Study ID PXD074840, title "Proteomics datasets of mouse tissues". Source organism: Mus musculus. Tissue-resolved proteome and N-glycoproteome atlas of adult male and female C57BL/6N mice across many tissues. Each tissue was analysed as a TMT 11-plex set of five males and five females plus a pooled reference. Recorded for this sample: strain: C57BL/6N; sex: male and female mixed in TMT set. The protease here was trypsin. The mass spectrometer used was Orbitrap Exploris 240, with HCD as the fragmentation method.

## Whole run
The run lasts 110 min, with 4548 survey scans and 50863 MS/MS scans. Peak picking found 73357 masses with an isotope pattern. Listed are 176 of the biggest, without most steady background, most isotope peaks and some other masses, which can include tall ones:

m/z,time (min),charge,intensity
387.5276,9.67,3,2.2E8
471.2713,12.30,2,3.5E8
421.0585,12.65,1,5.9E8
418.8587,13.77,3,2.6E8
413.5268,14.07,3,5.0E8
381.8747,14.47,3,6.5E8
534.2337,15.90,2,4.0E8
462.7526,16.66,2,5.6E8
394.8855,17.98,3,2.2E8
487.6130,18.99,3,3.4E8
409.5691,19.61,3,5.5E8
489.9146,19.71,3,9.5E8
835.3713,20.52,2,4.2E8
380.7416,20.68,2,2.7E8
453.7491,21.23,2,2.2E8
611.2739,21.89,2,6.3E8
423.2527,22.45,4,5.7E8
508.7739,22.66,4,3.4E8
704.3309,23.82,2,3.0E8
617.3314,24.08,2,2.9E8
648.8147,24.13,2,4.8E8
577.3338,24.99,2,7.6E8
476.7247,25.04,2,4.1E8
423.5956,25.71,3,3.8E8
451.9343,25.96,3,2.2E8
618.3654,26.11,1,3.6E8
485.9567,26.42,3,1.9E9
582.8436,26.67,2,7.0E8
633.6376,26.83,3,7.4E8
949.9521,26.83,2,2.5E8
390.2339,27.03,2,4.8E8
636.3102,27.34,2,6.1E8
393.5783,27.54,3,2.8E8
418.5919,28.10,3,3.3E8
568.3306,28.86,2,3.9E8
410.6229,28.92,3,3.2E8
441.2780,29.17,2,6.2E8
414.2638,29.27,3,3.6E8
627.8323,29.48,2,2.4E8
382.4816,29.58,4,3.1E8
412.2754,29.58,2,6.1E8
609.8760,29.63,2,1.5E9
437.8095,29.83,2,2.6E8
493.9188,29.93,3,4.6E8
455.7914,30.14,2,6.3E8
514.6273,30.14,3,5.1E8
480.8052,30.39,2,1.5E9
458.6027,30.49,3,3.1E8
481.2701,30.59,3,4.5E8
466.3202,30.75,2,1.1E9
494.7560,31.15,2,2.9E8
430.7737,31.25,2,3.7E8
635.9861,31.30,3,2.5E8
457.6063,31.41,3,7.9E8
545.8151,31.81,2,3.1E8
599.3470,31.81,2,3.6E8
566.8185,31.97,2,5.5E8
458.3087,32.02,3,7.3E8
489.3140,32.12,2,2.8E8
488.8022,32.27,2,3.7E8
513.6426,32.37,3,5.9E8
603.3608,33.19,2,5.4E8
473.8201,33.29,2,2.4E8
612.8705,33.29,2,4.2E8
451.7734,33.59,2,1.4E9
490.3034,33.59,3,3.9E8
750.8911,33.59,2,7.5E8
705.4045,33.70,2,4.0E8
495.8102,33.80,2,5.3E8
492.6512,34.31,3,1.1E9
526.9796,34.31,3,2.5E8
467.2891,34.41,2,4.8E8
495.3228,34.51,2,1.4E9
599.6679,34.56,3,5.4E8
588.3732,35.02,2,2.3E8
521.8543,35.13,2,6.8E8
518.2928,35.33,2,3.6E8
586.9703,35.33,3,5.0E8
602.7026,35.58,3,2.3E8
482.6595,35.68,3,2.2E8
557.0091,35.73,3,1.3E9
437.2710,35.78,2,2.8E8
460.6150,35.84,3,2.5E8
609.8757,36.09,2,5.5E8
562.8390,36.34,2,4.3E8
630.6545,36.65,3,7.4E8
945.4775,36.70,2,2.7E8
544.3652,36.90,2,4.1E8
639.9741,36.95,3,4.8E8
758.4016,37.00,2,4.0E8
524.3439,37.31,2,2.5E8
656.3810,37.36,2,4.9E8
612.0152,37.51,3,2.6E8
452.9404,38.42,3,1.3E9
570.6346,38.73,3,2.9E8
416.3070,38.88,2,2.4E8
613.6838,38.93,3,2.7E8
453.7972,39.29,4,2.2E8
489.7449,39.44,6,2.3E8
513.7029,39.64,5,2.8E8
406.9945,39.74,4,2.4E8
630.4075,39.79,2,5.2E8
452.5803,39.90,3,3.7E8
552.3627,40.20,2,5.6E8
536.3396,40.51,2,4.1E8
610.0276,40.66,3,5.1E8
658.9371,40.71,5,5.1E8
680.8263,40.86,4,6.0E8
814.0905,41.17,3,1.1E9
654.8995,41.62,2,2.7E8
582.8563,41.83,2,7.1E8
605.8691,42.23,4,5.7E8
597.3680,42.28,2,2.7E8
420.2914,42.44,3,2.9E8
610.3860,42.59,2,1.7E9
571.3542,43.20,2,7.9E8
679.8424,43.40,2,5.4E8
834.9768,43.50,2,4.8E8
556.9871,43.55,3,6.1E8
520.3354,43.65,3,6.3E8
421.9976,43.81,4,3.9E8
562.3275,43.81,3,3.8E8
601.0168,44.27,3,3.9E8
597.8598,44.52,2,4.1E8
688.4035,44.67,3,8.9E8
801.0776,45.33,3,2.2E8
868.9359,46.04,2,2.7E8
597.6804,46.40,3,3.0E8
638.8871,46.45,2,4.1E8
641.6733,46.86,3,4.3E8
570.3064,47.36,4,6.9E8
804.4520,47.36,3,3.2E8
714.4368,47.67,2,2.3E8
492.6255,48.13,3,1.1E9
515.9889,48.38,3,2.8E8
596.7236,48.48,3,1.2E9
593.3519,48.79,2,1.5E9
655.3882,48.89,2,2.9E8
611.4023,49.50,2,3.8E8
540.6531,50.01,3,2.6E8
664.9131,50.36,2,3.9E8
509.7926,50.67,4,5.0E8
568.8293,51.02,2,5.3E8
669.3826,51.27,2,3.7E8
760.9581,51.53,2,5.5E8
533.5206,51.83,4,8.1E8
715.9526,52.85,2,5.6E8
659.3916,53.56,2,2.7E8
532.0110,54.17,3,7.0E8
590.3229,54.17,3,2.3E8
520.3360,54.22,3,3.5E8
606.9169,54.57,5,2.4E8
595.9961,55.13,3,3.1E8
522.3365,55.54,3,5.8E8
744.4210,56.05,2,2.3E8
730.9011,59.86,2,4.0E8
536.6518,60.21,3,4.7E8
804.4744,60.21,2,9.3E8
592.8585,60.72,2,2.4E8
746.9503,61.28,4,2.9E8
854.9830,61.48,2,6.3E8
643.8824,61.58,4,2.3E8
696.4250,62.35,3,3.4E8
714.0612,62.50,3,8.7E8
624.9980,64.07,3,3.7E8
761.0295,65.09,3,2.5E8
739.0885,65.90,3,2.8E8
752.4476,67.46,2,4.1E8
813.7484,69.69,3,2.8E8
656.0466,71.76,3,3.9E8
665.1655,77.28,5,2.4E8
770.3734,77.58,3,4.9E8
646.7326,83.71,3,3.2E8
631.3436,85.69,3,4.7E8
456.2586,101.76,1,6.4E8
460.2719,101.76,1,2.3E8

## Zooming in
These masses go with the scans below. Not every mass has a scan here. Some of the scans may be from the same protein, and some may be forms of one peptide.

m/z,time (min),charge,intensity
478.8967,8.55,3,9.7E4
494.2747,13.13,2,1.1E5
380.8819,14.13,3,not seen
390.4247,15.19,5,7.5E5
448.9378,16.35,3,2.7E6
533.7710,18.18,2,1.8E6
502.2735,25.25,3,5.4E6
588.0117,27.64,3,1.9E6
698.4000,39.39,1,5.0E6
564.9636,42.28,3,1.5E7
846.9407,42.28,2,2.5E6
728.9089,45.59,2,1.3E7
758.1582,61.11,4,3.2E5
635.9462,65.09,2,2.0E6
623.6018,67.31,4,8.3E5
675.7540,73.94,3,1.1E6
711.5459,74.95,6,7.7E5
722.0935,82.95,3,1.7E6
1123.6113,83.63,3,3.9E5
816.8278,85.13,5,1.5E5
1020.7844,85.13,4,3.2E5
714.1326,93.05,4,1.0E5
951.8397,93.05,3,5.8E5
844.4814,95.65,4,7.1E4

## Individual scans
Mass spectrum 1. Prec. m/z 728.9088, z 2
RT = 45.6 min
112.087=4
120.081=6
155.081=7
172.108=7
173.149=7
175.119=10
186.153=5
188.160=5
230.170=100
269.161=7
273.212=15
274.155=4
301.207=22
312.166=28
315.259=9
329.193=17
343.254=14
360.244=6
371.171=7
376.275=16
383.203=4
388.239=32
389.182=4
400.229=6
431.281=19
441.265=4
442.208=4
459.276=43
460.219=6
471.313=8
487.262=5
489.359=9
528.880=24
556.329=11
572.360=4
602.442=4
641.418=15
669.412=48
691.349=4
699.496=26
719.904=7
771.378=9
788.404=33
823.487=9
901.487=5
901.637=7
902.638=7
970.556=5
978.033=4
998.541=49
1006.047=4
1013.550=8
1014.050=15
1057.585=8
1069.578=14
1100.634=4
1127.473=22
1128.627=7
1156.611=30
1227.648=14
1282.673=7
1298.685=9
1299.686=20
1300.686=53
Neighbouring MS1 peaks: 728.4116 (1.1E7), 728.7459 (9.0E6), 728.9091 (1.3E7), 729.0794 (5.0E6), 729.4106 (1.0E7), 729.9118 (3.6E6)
Match: (tmt)-ASAPLPGFSAPGR
How sure: near certain, 99%
Ion assignments: 112.09 (imm R-NH3) | 120.08 (imm F) | 155.08 (internal PG) | 175.12 (y1) | 230.17 (cleaved tag) | 273.21 (a1) | 301.21 (b1) | 312.17 (y3-NH3) | 329.19 (y3) | 360.24 (a2) | 383.20 (y4-NH3) | 388.24 (b2) | 389.18 (internal PGFS) | 400.23 (y4) | 431.28 (a3) | 441.27 (b3-H2O) | 459.28 (b3) | 460.22 (internal PGFSA) | 487.26 (y5) | 556.33 (b4) | 641.42 (a5) | 669.41 (b5) | 691.35 (y7) | 719.90 (parent-H2O++) | 771.38 (y8-NH3) | 788.40 (y8) | 823.49 (b7) | 901.49 (y9) | 970.56 (b8) | 998.54 (y10) | 1057.59 (b9) | 1069.58 (y11) | 1100.63 (a10) | 1128.63 (b10) | 1156.61 (y12)

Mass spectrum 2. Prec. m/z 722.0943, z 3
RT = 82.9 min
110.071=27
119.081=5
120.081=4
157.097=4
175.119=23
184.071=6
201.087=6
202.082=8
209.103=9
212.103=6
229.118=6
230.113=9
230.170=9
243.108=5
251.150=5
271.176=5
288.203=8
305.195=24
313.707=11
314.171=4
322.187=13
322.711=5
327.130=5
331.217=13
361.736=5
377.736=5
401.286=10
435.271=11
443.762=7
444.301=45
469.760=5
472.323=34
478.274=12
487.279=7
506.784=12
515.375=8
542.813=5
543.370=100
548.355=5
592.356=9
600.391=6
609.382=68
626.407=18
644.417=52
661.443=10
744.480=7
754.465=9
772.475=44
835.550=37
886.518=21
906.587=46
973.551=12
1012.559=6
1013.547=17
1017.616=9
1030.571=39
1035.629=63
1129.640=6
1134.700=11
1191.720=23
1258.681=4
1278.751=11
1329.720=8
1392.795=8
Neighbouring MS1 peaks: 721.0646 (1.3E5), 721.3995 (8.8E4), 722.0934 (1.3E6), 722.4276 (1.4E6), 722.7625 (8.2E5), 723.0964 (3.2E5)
Match: (tmt)-TLVTQNSGVEALIHAILR
How sure: near certain, 99%
Ion assignments: 110.07 (imm H) | 157.10 (internal GV) | 175.12 (y1) | 184.07 (internal NS-H2O) | 201.09 (internal EA) | 202.08 (internal NS) | 209.10 (internal HA) | 212.10 (internal TQ-H2O) | 229.12 (internal VE) | 230.11 (internal TQ) | 230.17 (cleaved tag) | 243.11 (internal QN) | 251.15 (internal IH) | 271.18 (y2-NH3) | 288.20 (y2) | 305.20 (y5++) | 314.17 (internal EAL) | 322.19 (internal IHA) | 331.22 (b1) | 361.74 (y6++) | 401.29 (y3) | 435.27 (internal ALIH) | 444.30 (b2) | 472.32 (y4) | 515.38 (a3) | 543.37 (b3) | 592.36 (y5-NH3) | 609.38 (y5) | 626.41 (b4-H2O) | 644.42 (b4) | 744.48 (a5) | 754.47 (b5-H2O) | 772.48 (b5) | 835.55 (y7) | 886.52 (b6) | 906.59 (y8) | 973.55 (b7) | 1012.56 (b8-H2O) | 1013.55 (b8-NH3) | 1017.62 (y9-H2O) | 1030.57 (b8) | 1035.63 (y9) | 1129.64 (b9) | 1134.70 (y10) | 1191.72 (y11) | 1258.68 (b10) | 1278.75 (y12) | 1329.72 (b11) | 1392.80 (y13)

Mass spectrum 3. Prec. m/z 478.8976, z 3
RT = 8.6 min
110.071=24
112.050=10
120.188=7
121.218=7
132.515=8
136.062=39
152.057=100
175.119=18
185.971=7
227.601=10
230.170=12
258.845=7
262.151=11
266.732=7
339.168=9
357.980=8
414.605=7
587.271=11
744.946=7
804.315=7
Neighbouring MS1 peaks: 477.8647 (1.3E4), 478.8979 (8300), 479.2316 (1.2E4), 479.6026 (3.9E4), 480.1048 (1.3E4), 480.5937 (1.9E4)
Match: unassigned

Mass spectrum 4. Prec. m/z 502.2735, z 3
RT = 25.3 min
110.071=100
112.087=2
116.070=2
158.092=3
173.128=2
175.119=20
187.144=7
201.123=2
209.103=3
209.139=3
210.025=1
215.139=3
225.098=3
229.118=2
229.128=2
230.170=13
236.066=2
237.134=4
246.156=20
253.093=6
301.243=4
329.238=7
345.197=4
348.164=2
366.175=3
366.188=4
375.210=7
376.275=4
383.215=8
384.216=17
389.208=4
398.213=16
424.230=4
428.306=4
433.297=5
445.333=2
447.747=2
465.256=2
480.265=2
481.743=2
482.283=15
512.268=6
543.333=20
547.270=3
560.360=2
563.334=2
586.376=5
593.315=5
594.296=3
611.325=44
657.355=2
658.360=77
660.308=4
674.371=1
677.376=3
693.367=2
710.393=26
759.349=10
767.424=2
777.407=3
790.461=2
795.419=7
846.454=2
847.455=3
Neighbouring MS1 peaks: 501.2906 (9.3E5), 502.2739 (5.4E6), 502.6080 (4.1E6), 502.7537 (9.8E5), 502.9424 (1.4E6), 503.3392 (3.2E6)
Match: (tmt)-VVDDHVEVHAR
How sure: near certain, 99%
Ion assignments: 110.07 (imm H) | 112.09 (imm R-NH3) | 158.09 (y1-NH3) | 175.12 (y1) | 201.12 (internal VE-CO) | 209.10 (internal HA) | 209.14 (internal HV-CO) | 225.10 (internal DH-CO) | 229.12 (internal VE) | 229.13 (y2-NH3) | 230.17 (cleaved tag) | 237.13 (internal HV) | 246.16 (y2) | 253.09 (internal DH) | 301.24 (a1) | 329.24 (b1) | 348.16 (internal HVE-H2O) | 366.18 (internal HVE) | 366.19 (y3-NH3) | 383.22 (y3) | 389.21 (b5-H2O++) | 398.21 (b5++) | 424.23 (y7++) | 428.31 (b2) | 447.75 (b6++) | 465.26 (y4-NH3) | 481.74 (y8++) | 482.28 (y4) | 512.27 (b7++) | 543.33 (b3) | 593.32 (y5-H2O) | 594.30 (y5-NH3) | 611.33 (y5) | 658.36 (b4) | 693.37 (y6-NH3) | 710.39 (y6) | 767.42 (a5) | 777.41 (b5-H2O) | 795.42 (b5) | 847.46 (y7)

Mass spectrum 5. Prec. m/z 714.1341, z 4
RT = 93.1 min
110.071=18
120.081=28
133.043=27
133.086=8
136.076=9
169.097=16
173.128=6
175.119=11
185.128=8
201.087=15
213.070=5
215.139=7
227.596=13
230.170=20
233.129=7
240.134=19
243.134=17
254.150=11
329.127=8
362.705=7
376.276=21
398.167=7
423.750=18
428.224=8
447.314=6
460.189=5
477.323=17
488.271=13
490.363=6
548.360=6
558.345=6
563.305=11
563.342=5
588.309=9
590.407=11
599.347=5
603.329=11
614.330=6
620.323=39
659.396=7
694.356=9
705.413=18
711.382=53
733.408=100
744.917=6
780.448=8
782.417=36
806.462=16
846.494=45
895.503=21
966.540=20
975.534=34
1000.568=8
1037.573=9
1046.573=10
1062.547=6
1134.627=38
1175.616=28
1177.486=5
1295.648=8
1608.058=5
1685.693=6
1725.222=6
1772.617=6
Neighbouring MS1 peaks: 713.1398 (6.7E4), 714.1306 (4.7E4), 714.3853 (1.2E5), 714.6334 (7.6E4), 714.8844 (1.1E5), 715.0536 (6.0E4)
Match: (tmt)-FGEGLLEAELASLC(cam)PAAIAPYYLR
How sure: near certain, 99%
Ion assignments: 120.08 (imm F) | 133.04 (imm C(cam)) | 136.08 (imm Y) | 169.10 (internal PA) | 175.12 (y1) | 185.13 (internal LA) | 201.09 (internal EA) | 215.14 (internal LE-CO) | 230.17 (cleaved tag) | 240.13 (internal PAA) | 243.13 (internal LE) | 329.13 (internal C(cam)PA) | 563.31 (b3) | 614.33 (y4) | 620.32 (b4) | 694.36 (y5-NH3) | 705.41 (a5) | 711.38 (y5) | 733.41 (b5) | 782.42 (y6) | 846.49 (b6) | 895.50 (y7) | 966.54 (y8) | 975.53 (b7) | 1037.57 (y9) | 1046.57 (b8) | 1134.63 (y10) | 1175.62 (b9)

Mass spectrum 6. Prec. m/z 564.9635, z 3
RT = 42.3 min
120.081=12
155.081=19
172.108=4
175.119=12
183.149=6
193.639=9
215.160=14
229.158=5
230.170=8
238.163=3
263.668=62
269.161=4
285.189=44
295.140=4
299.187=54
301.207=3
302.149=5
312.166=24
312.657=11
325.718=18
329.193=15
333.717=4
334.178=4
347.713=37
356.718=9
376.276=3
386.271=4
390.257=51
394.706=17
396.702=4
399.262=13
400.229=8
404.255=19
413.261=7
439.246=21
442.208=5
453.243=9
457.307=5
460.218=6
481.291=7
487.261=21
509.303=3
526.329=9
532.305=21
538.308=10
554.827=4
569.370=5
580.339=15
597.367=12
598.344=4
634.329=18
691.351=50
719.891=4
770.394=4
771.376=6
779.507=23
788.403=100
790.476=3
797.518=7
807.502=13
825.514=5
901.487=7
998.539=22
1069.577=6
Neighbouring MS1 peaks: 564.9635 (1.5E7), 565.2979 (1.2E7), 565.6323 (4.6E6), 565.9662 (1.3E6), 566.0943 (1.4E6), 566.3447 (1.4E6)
Compared with scan 1, this peptide measures about 236.07 Da heavier. Recurring here: scan 1's y3, y4, y5, y7, y8, y9, y10 and y11.
Match: (tmt)-RAS(ph)APLPGFSAPGR
How sure: near certain, 99%
Ion assignments: 120.08 (imm F) | 155.08 (internal PG) | 175.12 (y1) | 193.64 (b1++) | 229.16 (b2++) | 230.17 (cleaved tag) | 263.67 (b3-H3PO4++) | 299.19 (b4-H3PO4++) | 302.15 (internal PGF) | 312.17 (y3-NH3) | 312.66 (b3++) | 329.19 (y3) | 347.71 (b5-H3PO4++) | 386.27 (b1) | 394.71 (y8++) | 396.70 (b5++) | 400.23 (y4) | 404.26 (b6-H3PO4++) | 453.24 (b6++) | 457.31 (b2) | 460.22 (internal PGFSA) | 481.29 (b8-H3PO4++) | 487.26 (y5) | 526.33 (b3-H3PO4) | 532.31 (parent-H3PO4+++) | 554.83 (b9-H3PO4++) | 597.37 (b4-H3PO4) | 598.34 (b10-H3PO4++) | 634.33 (y6) | 691.35 (y7) | 770.39 (y8-H2O) | 771.38 (y8-NH3) | 788.40 (y8) | 807.50 (b6-H3PO4) | 901.49 (y9) | 998.54 (y10) | 1069.58 (y11)

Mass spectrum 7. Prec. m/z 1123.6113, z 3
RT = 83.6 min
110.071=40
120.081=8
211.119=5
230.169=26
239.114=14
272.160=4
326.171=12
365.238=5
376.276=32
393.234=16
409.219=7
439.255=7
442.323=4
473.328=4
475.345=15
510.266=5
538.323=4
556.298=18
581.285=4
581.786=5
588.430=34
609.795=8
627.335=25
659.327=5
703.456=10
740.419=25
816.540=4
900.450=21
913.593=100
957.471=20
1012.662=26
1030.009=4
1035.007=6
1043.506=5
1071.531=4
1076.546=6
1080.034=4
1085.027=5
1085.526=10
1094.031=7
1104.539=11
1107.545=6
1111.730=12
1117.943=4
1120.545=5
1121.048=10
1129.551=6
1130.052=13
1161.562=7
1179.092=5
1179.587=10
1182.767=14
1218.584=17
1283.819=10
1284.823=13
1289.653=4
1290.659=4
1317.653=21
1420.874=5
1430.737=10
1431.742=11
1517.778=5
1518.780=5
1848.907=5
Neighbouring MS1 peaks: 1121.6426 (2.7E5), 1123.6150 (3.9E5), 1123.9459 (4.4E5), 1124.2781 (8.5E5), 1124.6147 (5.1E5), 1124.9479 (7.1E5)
Match: (tmt)-YYALC(cam)GFGGVLSC(cam)GLTHTAVVPLDLVK(tmt)
How sure: near certain, 99%
Ion assignments: 110.07 (imm H) | 120.08 (imm F) | 211.12 (internal TH-CO) | 230.17 (cleaved tag) | 239.11 (internal TH) | 272.16 (internal GLT) | 326.17 (internal PLD) | 365.24 (a1) | 376.28 (y1) | 393.23 (b1) | 409.22 (internal GLTH) | 439.26 (internal PLDL) | 475.35 (y2) | 538.32 (internal PLDLV) | 556.30 (b2) | 588.43 (y3) | 627.34 (b3) | 703.46 (y4) | 740.42 (b4) | 816.54 (y5) | 900.45 (b5) | 913.59 (y6) | 957.47 (b6) | 1012.66 (y7) | 1043.51 (b17++) | 1076.55 (a7) | 1085.03 (b18-H2O++) | 1085.53 (b18-H2O++ isotope) | 1094.03 (b18++) | 1104.54 (b7) | 1111.73 (y8) | 1117.94 (parent-NH3+++) | 1120.55 (b19-H2O++) | 1121.05 (b19-H2O++ isotope) | 1129.55 (b19++) | 1130.05 (b19++ isotope) | 1161.56 (b8) | 1179.09 (b20++) | 1179.59 (b20++ isotope) | 1182.77 (y9) | 1218.58 (b9) | 1283.82 (y10) | 1284.82 (y10 isotope) | 1289.65 (a10) | 1290.66 (a10 isotope) | 1317.65 (b10) | 1420.87 (y11) | 1430.74 (b11) | 1431.74 (b11 isotope) | 1517.78 (b12) | 1518.78 (b12 isotope)

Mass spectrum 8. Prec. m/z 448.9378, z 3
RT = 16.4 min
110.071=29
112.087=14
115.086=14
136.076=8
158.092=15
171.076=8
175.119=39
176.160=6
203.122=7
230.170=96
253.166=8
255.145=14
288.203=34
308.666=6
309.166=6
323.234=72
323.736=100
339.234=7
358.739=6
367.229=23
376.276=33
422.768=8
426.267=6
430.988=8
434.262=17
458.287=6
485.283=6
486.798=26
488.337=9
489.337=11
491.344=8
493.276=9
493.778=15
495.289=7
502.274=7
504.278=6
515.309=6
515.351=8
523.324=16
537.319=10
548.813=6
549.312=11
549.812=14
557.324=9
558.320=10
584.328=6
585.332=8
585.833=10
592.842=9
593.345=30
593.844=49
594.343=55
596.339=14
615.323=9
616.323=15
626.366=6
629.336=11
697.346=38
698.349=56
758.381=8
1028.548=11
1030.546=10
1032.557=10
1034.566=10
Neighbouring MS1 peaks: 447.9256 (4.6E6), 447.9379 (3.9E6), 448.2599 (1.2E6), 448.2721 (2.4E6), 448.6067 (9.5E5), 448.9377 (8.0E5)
Match: (tmt)-K(tmt)EGAAGTPR
How sure: very likely, 90%
Ion assignments: 112.09 (imm R-NH3) | 158.09 (y1-NH3) | 175.12 (y1) | 230.17 (cleaved tag) | 255.15 (y2-NH3) | 358.74 (b2++) | 422.77 (b4++) | 458.29 (b5++) | 486.80 (b6++) | 537.32 (b7++) | 629.34 (y7) | 758.38 (y8)

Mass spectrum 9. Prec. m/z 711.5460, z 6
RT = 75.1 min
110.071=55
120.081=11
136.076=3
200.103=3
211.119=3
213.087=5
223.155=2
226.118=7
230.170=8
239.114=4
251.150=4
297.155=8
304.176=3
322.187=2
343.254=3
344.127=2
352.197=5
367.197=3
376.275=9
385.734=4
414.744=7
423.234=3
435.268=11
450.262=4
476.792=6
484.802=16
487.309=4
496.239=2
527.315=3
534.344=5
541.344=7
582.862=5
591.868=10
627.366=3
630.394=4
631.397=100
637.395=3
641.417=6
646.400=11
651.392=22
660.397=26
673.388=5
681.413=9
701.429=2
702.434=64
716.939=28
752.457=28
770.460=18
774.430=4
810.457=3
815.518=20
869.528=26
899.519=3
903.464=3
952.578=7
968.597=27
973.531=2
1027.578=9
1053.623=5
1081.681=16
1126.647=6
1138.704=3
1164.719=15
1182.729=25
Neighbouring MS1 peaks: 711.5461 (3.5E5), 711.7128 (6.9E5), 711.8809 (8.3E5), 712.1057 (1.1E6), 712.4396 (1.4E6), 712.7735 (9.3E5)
Match: (tmt)-ISGWTQALPDMVVSHLFGK(tmt)EEIHNNVEVVHTYR
How sure: toss-up, 60%
Ion assignments: 110.07 (imm H) | 120.08 (imm F) | 136.08 (imm Y) | 230.17 (cleaved tag) | 343.25 (b1) | 487.31 (b3) | 673.39 (b4) | 774.43 (b5) | 903.46 (y7) | 973.53 (b7)

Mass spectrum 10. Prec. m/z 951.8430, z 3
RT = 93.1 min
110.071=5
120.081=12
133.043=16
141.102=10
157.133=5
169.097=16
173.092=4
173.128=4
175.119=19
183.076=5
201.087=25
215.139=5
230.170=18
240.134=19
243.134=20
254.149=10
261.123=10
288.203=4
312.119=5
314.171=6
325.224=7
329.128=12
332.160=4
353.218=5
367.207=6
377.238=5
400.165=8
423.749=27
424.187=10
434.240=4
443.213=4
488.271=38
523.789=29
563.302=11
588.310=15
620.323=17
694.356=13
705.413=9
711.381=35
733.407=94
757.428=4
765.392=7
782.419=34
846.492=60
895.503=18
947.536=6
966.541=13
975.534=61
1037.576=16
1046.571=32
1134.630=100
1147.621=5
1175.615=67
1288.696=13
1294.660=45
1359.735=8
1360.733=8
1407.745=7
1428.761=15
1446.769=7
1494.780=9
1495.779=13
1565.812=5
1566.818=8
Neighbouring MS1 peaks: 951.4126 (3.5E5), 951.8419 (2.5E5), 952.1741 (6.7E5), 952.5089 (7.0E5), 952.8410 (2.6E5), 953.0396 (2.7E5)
Same neutral mass as scan 5, at another charge and at about the same time. Shared peaks include that scan's b9, y1, y5, y6, y7, y8, y9 and y10.
Match: (tmt)-FGEGLLEAELASLC(cam)PAAIAPYYLR
How sure: near certain, 99%
Ion assignments: 120.08 (imm F) | 133.04 (imm C(cam)) | 141.10 (internal PA-CO) | 169.10 (internal PA) | 173.09 (internal EA-CO) | 175.12 (y1) | 183.08 (internal EA-H2O) | 201.09 (internal EA) | 215.14 (internal LE-CO) | 230.17 (cleaved tag) | 240.13 (internal PAA) | 243.13 (internal LE) | 261.12 (internal PY) | 288.20 (y2) | 314.17 (internal LEA) | 329.13 (internal C(cam)PA) | 332.16 (internal APY) | 353.22 (internal PAAI) | 377.24 (b1) | 400.17 (internal C(cam)PAA) | 424.19 (internal PYY) | 434.24 (y3-NH3) | 443.21 (internal LEAE) | 563.30 (b3) | 620.32 (b4) | 694.36 (y5-NH3) | 705.41 (a5) | 711.38 (y5) | 733.41 (b5) | 765.39 (y6-NH3) | 782.42 (y6) | 846.49 (b6) | 895.50 (y7) | 947.54 (a7) | 966.54 (y8) | 975.53 (b7) | 1037.58 (y9) | 1046.57 (b8) | 1134.63 (y10) | 1147.62 (a9) | 1175.62 (b9) | 1288.70 (b10) | 1294.66 (y11) | 1359.74 (b11) | 1360.73 (b11 isotope) | 1407.75 (y12) | 1428.76 (b12-H2O) | 1446.77 (b12) | 1494.78 (y13) | 1495.78 (y13 isotope) | 1565.81 (y14) | 1566.82 (y14 isotope)

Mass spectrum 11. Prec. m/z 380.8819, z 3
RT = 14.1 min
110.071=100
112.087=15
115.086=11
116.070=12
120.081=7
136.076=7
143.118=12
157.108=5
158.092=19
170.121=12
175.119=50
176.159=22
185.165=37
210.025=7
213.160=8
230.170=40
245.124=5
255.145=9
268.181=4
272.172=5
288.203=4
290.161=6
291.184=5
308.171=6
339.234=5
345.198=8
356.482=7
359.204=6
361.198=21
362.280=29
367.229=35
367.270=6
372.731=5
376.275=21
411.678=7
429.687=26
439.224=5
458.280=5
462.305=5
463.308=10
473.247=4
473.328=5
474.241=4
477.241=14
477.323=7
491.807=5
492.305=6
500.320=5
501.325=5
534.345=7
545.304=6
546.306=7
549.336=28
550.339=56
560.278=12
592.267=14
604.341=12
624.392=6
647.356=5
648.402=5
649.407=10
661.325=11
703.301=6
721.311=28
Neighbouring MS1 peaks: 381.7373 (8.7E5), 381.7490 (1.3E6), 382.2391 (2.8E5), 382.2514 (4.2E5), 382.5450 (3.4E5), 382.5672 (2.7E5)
Match: (tmt)-HLTSNSPR
How sure: near certain, 99%
Ion assignments: 110.07 (imm H) | 112.09 (imm R-NH3) | 157.11 (y1-H2O) | 158.09 (y1-NH3) | 175.12 (y1) | 230.17 (cleaved tag) | 255.15 (y2-NH3) | 272.17 (y2) | 291.18 (b3++) | 339.23 (a1) | 359.20 (y3) | 367.23 (b1) | 462.31 (b2-H2O) | 473.25 (y4) | 560.28 (y5) | 661.33 (y6)

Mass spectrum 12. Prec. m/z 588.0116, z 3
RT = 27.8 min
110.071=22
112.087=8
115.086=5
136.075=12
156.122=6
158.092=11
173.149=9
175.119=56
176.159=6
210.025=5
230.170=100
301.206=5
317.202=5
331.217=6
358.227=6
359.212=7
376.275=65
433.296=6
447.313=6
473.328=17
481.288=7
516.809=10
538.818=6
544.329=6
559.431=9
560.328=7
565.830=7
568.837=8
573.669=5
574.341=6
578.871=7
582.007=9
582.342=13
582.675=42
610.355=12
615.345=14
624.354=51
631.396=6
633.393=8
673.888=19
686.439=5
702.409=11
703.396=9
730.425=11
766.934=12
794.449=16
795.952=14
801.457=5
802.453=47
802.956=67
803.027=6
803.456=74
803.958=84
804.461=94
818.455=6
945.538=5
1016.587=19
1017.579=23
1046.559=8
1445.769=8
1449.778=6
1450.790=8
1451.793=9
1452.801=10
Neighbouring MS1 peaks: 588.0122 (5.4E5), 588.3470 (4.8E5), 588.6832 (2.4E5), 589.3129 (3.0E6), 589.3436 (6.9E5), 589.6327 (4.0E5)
Match: (tmt)-EK(tmt)GSTASQVLQR
How sure: near certain, 99%
Ion assignments: 112.09 (imm R-NH3) | 158.09 (y1-NH3) | 175.12 (y1) | 230.17 (cleaved tag) | 331.22 (a1) | 359.21 (b1) | 481.29 (b5++) | 516.81 (b6++) | 560.33 (b7++) | 582.01 (parent-H2O+++) | 582.34 (parent-NH3+++) | 615.35 (b8-H2O++) | 624.35 (b8++) | 673.89 (b9++) | 702.41 (y11++) | 730.43 (y6) | 794.45 (b11++) | 801.46 (y7) | 1046.56 (y10)

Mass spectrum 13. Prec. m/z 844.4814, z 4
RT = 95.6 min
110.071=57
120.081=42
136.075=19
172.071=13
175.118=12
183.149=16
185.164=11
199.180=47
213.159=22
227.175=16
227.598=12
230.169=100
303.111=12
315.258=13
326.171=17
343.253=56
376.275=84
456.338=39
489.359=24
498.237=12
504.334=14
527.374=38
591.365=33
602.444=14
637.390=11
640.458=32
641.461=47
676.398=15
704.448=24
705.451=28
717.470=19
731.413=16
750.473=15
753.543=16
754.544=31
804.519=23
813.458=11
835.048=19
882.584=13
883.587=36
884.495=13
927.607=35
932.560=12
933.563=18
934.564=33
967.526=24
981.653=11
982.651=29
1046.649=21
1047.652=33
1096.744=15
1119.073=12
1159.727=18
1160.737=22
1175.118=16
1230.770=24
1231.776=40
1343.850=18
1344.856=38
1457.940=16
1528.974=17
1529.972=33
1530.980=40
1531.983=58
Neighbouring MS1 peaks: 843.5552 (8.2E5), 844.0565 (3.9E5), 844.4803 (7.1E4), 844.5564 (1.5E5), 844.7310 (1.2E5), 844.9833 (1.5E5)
Match: (tmt)-FFLLC(cam)GLGGIISC(cam)GTTHTALVPLDLIK(tmt)
How sure: very likely, 90%
Ion assignments: 110.07 (imm H) | 120.08 (imm F) | 230.17 (cleaved tag) | 326.17 (internal PLD) | 376.28 (y1) | 489.36 (y2) | 602.44 (y3) | 637.39 (b3) | 717.47 (y4) | 750.47 (b4) | 927.61 (y6) | 967.53 (b6) | 1175.12 (b20++)
Likely co-fragmented peptide: (tmt)-LIALLEVLSQK(tmt), charge 2, m/z 843.05; its peaks: 456.34 (b2) | 504.33 (y2) | 527.37 (b3) | 591.37 (y3) | 640.46 (b4) | 704.45 (y4) | 753.54 (b5) | 882.58 (b6) | 932.56 (y6) | 981.65 (b7)

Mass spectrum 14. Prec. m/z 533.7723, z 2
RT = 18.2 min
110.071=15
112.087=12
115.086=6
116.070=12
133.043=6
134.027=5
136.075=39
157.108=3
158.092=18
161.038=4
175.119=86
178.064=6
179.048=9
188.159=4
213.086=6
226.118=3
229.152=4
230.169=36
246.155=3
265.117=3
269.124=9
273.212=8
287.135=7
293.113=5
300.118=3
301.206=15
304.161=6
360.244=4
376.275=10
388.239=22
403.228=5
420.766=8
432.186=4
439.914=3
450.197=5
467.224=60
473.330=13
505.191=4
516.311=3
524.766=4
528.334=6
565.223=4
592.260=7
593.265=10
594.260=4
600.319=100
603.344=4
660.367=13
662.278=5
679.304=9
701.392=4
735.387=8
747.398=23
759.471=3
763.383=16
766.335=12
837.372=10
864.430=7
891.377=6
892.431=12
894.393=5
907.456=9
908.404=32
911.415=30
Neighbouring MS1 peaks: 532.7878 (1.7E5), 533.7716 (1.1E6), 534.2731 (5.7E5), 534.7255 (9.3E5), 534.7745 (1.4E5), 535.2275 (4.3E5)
Match: (tmt)-ASPDYER
How sure: near certain, 99%
Ion assignments: 112.09 (imm R-NH3) | 136.08 (imm Y) | 157.11 (y1-H2O) | 158.09 (y1-NH3) | 175.12 (y1) | 213.09 (internal PD) | 230.17 (cleaved tag) | 265.12 (internal YE-CO) | 273.21 (a1) | 287.14 (y2-NH3) | 293.11 (internal YE) | 300.12 (internal SPD) | 301.21 (b1) | 304.16 (y2) | 360.24 (a2) | 388.24 (b2) | 450.20 (y3-NH3) | 467.22 (y3) | 505.19 (internal PDYE) | 524.77 (parent-H2O++) | 565.22 (y4-NH3) | 600.32 (b4) | 662.28 (y5-NH3) | 679.30 (y5) | 735.39 (a5) | 763.38 (b5) | 766.34 (y6) | 864.43 (a6) | 892.43 (b6)

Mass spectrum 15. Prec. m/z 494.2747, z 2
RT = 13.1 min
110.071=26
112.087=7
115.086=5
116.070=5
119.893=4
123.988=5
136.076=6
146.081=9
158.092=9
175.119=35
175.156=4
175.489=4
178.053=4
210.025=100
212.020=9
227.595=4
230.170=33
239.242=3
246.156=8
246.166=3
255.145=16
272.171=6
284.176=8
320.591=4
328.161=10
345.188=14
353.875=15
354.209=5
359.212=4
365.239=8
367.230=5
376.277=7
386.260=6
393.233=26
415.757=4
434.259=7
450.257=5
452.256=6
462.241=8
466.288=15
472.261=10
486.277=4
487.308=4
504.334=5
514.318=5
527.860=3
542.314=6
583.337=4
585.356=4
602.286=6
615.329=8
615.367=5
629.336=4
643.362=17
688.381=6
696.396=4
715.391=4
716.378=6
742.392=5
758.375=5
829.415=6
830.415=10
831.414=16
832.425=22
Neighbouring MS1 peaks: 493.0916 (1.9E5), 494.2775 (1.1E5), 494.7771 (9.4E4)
Match: (tmt)-EGAAGTPR
How sure: toss-up, 45%
Ion assignments: 112.09 (imm R-NH3) | 158.09 (y1-NH3) | 175.12 (y1) | 230.17 (cleaved tag) | 255.15 (y2-NH3) | 272.17 (y2) | 359.21 (b1) | 615.33 (b5) | 629.34 (y7) | 688.38 (a6) | 716.38 (b6)

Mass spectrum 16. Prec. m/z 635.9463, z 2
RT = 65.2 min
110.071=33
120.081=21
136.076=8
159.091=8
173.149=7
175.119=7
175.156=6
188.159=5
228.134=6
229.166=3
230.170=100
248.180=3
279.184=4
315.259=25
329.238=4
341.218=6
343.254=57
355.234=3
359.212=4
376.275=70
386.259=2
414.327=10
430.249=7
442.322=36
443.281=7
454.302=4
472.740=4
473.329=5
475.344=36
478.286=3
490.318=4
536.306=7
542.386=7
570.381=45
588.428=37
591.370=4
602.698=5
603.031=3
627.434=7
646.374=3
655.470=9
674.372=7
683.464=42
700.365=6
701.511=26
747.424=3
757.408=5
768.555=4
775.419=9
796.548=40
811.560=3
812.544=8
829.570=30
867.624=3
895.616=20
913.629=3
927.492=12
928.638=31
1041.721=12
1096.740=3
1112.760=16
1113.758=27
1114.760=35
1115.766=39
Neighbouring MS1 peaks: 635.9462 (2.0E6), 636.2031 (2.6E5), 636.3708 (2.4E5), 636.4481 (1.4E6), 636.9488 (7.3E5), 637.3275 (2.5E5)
Match: (tmt)-LVQLLVK(tmt)
How sure: near certain, 99%
Ion assignments: 228.13 (internal VQ) | 230.17 (cleaved tag) | 315.26 (a1) | 341.22 (internal VQL) | 343.25 (b1) | 355.23 (internal QLL) | 376.28 (y1) | 414.33 (a2) | 442.32 (b2) | 454.30 (internal VQLL) | 475.34 (y2) | 542.39 (a3) | 570.38 (b3) | 588.43 (y3) | 627.43 (parent-NH3++) | 655.47 (a4) | 683.46 (b4) | 701.51 (y4) | 768.56 (a5) | 796.55 (b5) | 812.54 (y5-NH3) | 829.57 (y5) | 867.62 (a6) | 895.62 (b6) | 928.64 (y6)

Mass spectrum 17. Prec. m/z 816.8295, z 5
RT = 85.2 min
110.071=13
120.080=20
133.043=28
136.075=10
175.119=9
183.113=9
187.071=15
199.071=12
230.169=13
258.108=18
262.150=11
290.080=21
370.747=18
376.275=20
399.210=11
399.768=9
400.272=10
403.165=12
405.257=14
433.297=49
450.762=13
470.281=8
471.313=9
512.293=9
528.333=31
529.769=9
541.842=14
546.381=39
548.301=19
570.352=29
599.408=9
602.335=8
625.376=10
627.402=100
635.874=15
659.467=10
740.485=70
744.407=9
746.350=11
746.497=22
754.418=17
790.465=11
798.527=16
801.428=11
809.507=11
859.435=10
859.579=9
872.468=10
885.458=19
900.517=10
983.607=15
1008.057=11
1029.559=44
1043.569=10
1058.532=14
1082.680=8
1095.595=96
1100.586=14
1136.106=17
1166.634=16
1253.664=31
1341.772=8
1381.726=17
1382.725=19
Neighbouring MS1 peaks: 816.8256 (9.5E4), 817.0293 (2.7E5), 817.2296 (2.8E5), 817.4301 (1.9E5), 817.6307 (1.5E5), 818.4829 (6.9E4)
Match: (tmt)-VAAGVLC(cam)ELAQDK(tmt)EAADAIDAEGASAPLMELLHSR
How sure: near certain, 99%
Ion assignments: 110.07 (imm H) | 133.04 (imm C(cam)) | 175.12 (y1) | 187.07 (internal AD) | 230.17 (cleaved tag) | 258.11 (internal AAD) | 262.15 (y2) | 290.08 (internal C(cam)E) | 399.21 (y3) | 400.27 (b2) | 403.17 (internal LC(cam)E) | 471.31 (b3) | 512.29 (y4) | 528.33 (b4) | 548.30 (y9++) | 599.41 (a5) | 602.34 (internal DK(tmt)E) | 625.38 (y5) | 627.40 (b5) | 740.49 (b6) | 754.42 (y6) | 885.46 (y7) | 900.52 (b7) | 1029.56 (b8) | 1095.60 (y9) | 1100.59 (b17++) | 1136.11 (b18++) | 1166.63 (y10) | 1253.66 (y11) | 1381.73 (y13) | 1382.73 (y13 isotope)

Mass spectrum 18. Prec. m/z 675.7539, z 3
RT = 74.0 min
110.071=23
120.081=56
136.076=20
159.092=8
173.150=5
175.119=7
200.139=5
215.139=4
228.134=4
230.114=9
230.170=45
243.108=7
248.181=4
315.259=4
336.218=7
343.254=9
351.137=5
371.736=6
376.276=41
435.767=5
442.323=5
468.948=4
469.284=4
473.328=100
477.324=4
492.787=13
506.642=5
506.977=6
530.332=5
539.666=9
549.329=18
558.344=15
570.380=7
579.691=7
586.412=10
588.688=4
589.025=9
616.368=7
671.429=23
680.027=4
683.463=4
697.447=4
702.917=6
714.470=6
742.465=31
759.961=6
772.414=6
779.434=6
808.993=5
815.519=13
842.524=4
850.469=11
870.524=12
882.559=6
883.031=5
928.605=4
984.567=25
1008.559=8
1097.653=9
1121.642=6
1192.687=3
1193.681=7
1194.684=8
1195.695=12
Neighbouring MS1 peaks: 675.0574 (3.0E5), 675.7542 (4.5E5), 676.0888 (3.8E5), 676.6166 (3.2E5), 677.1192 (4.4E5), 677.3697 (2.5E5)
Match: (tmt)-TLNLAQNLLTQLPK(tmt)
How sure: near certain, 99%
Ion assignments: 230.17 (cleaved tag) | 376.28 (y1) | 473.33 (y2) | 558.34 (b3) | 586.41 (y3) | 671.43 (b4) | 697.45 (y4-NH3) | 714.47 (y4) | 742.47 (b5) | 815.52 (y5) | 842.52 (a6) | 870.52 (b6) | 928.61 (y6) | 984.57 (b7) | 1097.65 (b8)

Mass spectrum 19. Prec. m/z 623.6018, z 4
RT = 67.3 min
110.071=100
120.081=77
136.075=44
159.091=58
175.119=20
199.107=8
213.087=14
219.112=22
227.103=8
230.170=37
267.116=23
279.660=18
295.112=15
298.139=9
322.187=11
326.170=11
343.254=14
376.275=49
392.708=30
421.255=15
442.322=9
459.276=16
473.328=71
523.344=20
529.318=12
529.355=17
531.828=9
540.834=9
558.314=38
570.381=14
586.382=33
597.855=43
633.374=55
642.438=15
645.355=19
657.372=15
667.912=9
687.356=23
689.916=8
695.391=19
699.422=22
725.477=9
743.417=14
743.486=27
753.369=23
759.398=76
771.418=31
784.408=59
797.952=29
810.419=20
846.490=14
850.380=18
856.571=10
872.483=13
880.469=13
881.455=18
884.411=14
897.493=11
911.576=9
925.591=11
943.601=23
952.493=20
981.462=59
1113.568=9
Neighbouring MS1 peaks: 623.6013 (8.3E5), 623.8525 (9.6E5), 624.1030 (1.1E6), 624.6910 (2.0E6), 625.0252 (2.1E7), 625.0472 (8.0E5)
Match: (tmt)-LVSLTLSHNAITDLPEHVFR
How sure: near certain, 99%
Ion assignments: 110.07 (imm H) | 120.08 (imm F) | 175.12 (y1) | 199.11 (internal PE-CO) | 227.10 (internal PE) | 230.17 (cleaved tag) | 279.66 (y4++) | 322.19 (y2) | 326.17 (internal DLP) | 343.25 (b1) | 392.71 (y6++) | 421.26 (y3) | 442.32 (b2) | 529.36 (b3) | 531.83 (b8-H2O++) | 540.83 (b8++) | 558.31 (y4) | 597.86 (b9++) | 633.37 (b10++) | 642.44 (b4) | 687.36 (y5) | 689.92 (b11++) | 725.48 (b5-H2O) | 743.49 (b5) | 784.41 (y6) | 797.95 (b13++) | 856.57 (b6) | 880.47 (y7-NH3) | 897.49 (y7) | 925.59 (b7-H2O) | 943.60 (b7) | 1113.57 (y9)

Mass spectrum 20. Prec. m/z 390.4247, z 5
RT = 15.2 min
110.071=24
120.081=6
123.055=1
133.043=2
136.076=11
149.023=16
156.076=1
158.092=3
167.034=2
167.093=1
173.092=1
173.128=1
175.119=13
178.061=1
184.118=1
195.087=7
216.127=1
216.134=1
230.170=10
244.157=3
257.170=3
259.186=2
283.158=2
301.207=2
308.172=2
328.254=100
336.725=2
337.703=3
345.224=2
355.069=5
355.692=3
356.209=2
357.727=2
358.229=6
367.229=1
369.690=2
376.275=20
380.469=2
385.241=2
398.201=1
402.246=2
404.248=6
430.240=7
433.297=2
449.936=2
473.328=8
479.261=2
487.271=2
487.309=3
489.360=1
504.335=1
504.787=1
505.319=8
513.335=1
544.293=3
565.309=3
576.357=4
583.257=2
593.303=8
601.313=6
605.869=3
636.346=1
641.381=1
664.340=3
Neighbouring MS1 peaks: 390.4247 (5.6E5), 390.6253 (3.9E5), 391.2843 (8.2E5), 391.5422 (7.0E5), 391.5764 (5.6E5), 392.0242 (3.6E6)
Match: (tmt)-AEGGGHGPGK(tmt)EHK(tmt)
How sure: near certain, 99%
Ion assignments: 110.07 (imm H) | 230.17 (cleaved tag) | 257.17 (y2++) | 301.21 (b1) | 369.69 (b6++) | 376.28 (y1) | 385.24 (y6+++) | 398.20 (b7++) | 404.25 (y7+++) | 449.94 (y8+++) | 479.26 (b11+++) | 487.27 (b3) | 513.34 (y2) | 544.29 (b4) | 601.31 (b5) | 605.87 (y7++) | 641.38 (internal PGK(tmt)E)

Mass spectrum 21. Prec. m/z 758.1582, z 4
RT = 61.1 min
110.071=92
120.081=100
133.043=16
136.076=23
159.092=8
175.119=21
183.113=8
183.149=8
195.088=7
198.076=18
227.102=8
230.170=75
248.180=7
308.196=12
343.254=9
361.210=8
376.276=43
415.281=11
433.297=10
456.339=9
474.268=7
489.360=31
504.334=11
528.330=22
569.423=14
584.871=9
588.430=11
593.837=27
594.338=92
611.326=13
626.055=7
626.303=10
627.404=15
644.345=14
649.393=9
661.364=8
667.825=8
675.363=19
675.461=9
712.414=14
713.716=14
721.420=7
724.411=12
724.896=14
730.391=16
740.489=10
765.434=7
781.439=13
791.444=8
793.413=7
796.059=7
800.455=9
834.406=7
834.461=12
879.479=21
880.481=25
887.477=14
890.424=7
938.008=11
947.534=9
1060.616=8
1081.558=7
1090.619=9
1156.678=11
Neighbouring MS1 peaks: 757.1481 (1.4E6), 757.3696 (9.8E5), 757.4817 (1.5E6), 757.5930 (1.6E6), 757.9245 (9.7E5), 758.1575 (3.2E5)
Match: (tmt)-EIVNVGHSFHVIFDDSSNQSVLK(tmt)
How sure: very likely, 90%
Ion assignments: 110.07 (imm H) | 120.08 (imm F) | 230.17 (cleaved tag) | 376.28 (y1) | 489.36 (y2) | 588.43 (y3) | 675.36 (b10++) | 675.46 (y4) | 724.90 (b11++) | 781.44 (b12++)

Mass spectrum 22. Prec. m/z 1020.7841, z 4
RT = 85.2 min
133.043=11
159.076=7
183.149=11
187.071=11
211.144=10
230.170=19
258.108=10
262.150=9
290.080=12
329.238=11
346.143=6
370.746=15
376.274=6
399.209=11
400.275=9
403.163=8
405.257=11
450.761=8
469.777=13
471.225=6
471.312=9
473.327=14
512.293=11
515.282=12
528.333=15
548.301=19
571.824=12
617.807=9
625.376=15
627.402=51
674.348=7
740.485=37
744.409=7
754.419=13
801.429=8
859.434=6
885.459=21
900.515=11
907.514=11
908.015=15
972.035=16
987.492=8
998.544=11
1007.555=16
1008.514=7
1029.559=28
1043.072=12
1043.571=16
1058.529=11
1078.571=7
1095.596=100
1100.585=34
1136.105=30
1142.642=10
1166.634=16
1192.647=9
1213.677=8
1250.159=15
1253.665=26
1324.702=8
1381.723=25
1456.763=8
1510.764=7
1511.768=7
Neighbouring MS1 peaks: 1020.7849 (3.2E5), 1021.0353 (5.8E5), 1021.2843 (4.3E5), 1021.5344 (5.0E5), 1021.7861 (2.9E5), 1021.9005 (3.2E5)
The same neutral mass as scan 17, at another charge and at about the same time. Recurring here: that scan's y5, y6, y7, y9, y9++, y10, y11 and y13.
Match: (tmt)-VAAGVLC(cam)ELAQDK(tmt)EAADAIDAEGASAPLMELLHSR
How sure: near certain, 99%
Ion assignments: 133.04 (imm C(cam)) | 159.08 (internal AS) | 183.15 (internal PL-CO) | 187.07 (internal AD) | 211.14 (internal PL) | 230.17 (cleaved tag) | 258.11 (internal AAD) | 262.15 (y2) | 290.08 (internal C(cam)E) | 329.24 (b1) | 399.21 (y3) | 400.28 (b2) | 403.16 (internal LC(cam)E) | 471.23 (internal PLME) | 471.31 (b3) | 512.29 (y4) | 528.33 (b4) | 548.30 (y9++) | 625.38 (y5) | 627.40 (b5) | 740.49 (b6) | 754.42 (y6) | 885.46 (y7) | 900.52 (b7) | 907.51 (b13++) | 908.02 (b13++ isotope) | 972.04 (b14++) | 998.54 (y8) | 1007.56 (b15++) | 1029.56 (b8) | 1043.07 (b16++) | 1043.57 (b16++ isotope) | 1078.57 (y9-NH3) | 1095.60 (y9) | 1100.59 (b17++) | 1136.11 (b18++) | 1142.64 (b9) | 1166.63 (y10) | 1192.65 (b19++) | 1213.68 (b10) | 1250.16 (b20++) | 1253.67 (y11) | 1324.70 (y12) | 1381.72 (y13) | 1456.76 (b12) | 1510.76 (y14) | 1511.77 (y14 isotope)

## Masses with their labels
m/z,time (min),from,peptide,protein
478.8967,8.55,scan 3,no label,-
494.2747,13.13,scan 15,(tmt)-EGAAGTPR (only a guess),"Necap2, if the peptide is right"
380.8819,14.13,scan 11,(tmt)-HLTSNSPR,Jup
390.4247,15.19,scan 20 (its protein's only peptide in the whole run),(tmt)-AEGGGHGPGK(tmt)EHK(tmt),Prkab2 (rests on one peptide)
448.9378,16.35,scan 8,(tmt)-K(tmt)EGAAGTPR,Necap2
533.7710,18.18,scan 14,(tmt)-ASPDYER,Aldh3a2
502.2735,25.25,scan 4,(tmt)-VVDDHVEVHAR,Hspb6
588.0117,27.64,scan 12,(tmt)-EK(tmt)GSTASQVLQR,Slc25a3
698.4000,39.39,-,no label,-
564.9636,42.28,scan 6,(tmt)-RAS(ph)APLPGFSAPGR,Hspb6
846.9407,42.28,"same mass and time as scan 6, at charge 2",(tmt)-RAS(ph)APLPGFSAPGR,Hspb6
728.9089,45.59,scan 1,(tmt)-ASAPLPGFSAPGR,Hspb6
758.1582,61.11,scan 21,(tmt)-EIVNVGHSFHVIFDDSSNQSVLK(tmt),Ca1
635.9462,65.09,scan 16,(tmt)-LVQLLVK(tmt),Jup
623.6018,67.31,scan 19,(tmt)-LVSLTLSHNAITDLPEHVFR,Cpn2
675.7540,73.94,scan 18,(tmt)-TLNLAQNLLTQLPK(tmt),Cpn2
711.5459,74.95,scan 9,(tmt)-ISGWTQALPDMVVSHLFGK(tmt)EEIHNNVEVVHTYR (uncertain),"Ndrg1, if the peptide is right"
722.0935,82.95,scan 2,(tmt)-TLVTQNSGVEALIHAILR,Jup
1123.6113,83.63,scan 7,(tmt)-YYALC(cam)GFGGVLSC(cam)GLTHTAVVPLDLVK(tmt),Slc25a3
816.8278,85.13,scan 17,(tmt)-VAAGVLC(cam)ELAQDK(tmt)EAADAIDAEGASAPLMELLHSR,Jup
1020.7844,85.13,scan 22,(tmt)-VAAGVLC(cam)ELAQDK(tmt)EAADAIDAEGASAPLMELLHSR,Jup
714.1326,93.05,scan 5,(tmt)-FGEGLLEAELASLC(cam)PAAIAPYYLR,Hspb6
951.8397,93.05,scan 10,(tmt)-FGEGLLEAELASLC(cam)PAAIAPYYLR,Hspb6
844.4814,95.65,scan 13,(tmt)-FFLLC(cam)GLGGIISC(cam)GTTHTALVPLDLIK(tmt),a variant or close relative of Slc25a3

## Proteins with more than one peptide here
- Scans 1, 4, 5, 6 and 10: 4 peptides of Heat shock protein beta-6 (Hspb6, Q5EBG6). These scans cover residues 14-27, 33-56 and 92-102 of its 162 residues.
- Scans 2, 11, 16, 17 and 22: 4 peptides of Junction plakoglobin (Jup, Q02257). These scans cover residues 360-367, 427-444, 527-533 and 603-637 of its 745 residues.
- Scans 7, 12 and 13: 3 peptides of Solute carrier family 25 member 3 (Slc25a3, Q8VEM8) or of its close relatives.
- Scans 18 and 19: 2 peptides of Carboxypeptidase N subunit 2 (Cpn2, Q9DBB9). These scans cover residues 173-186 and 315-334 of its 547 residues.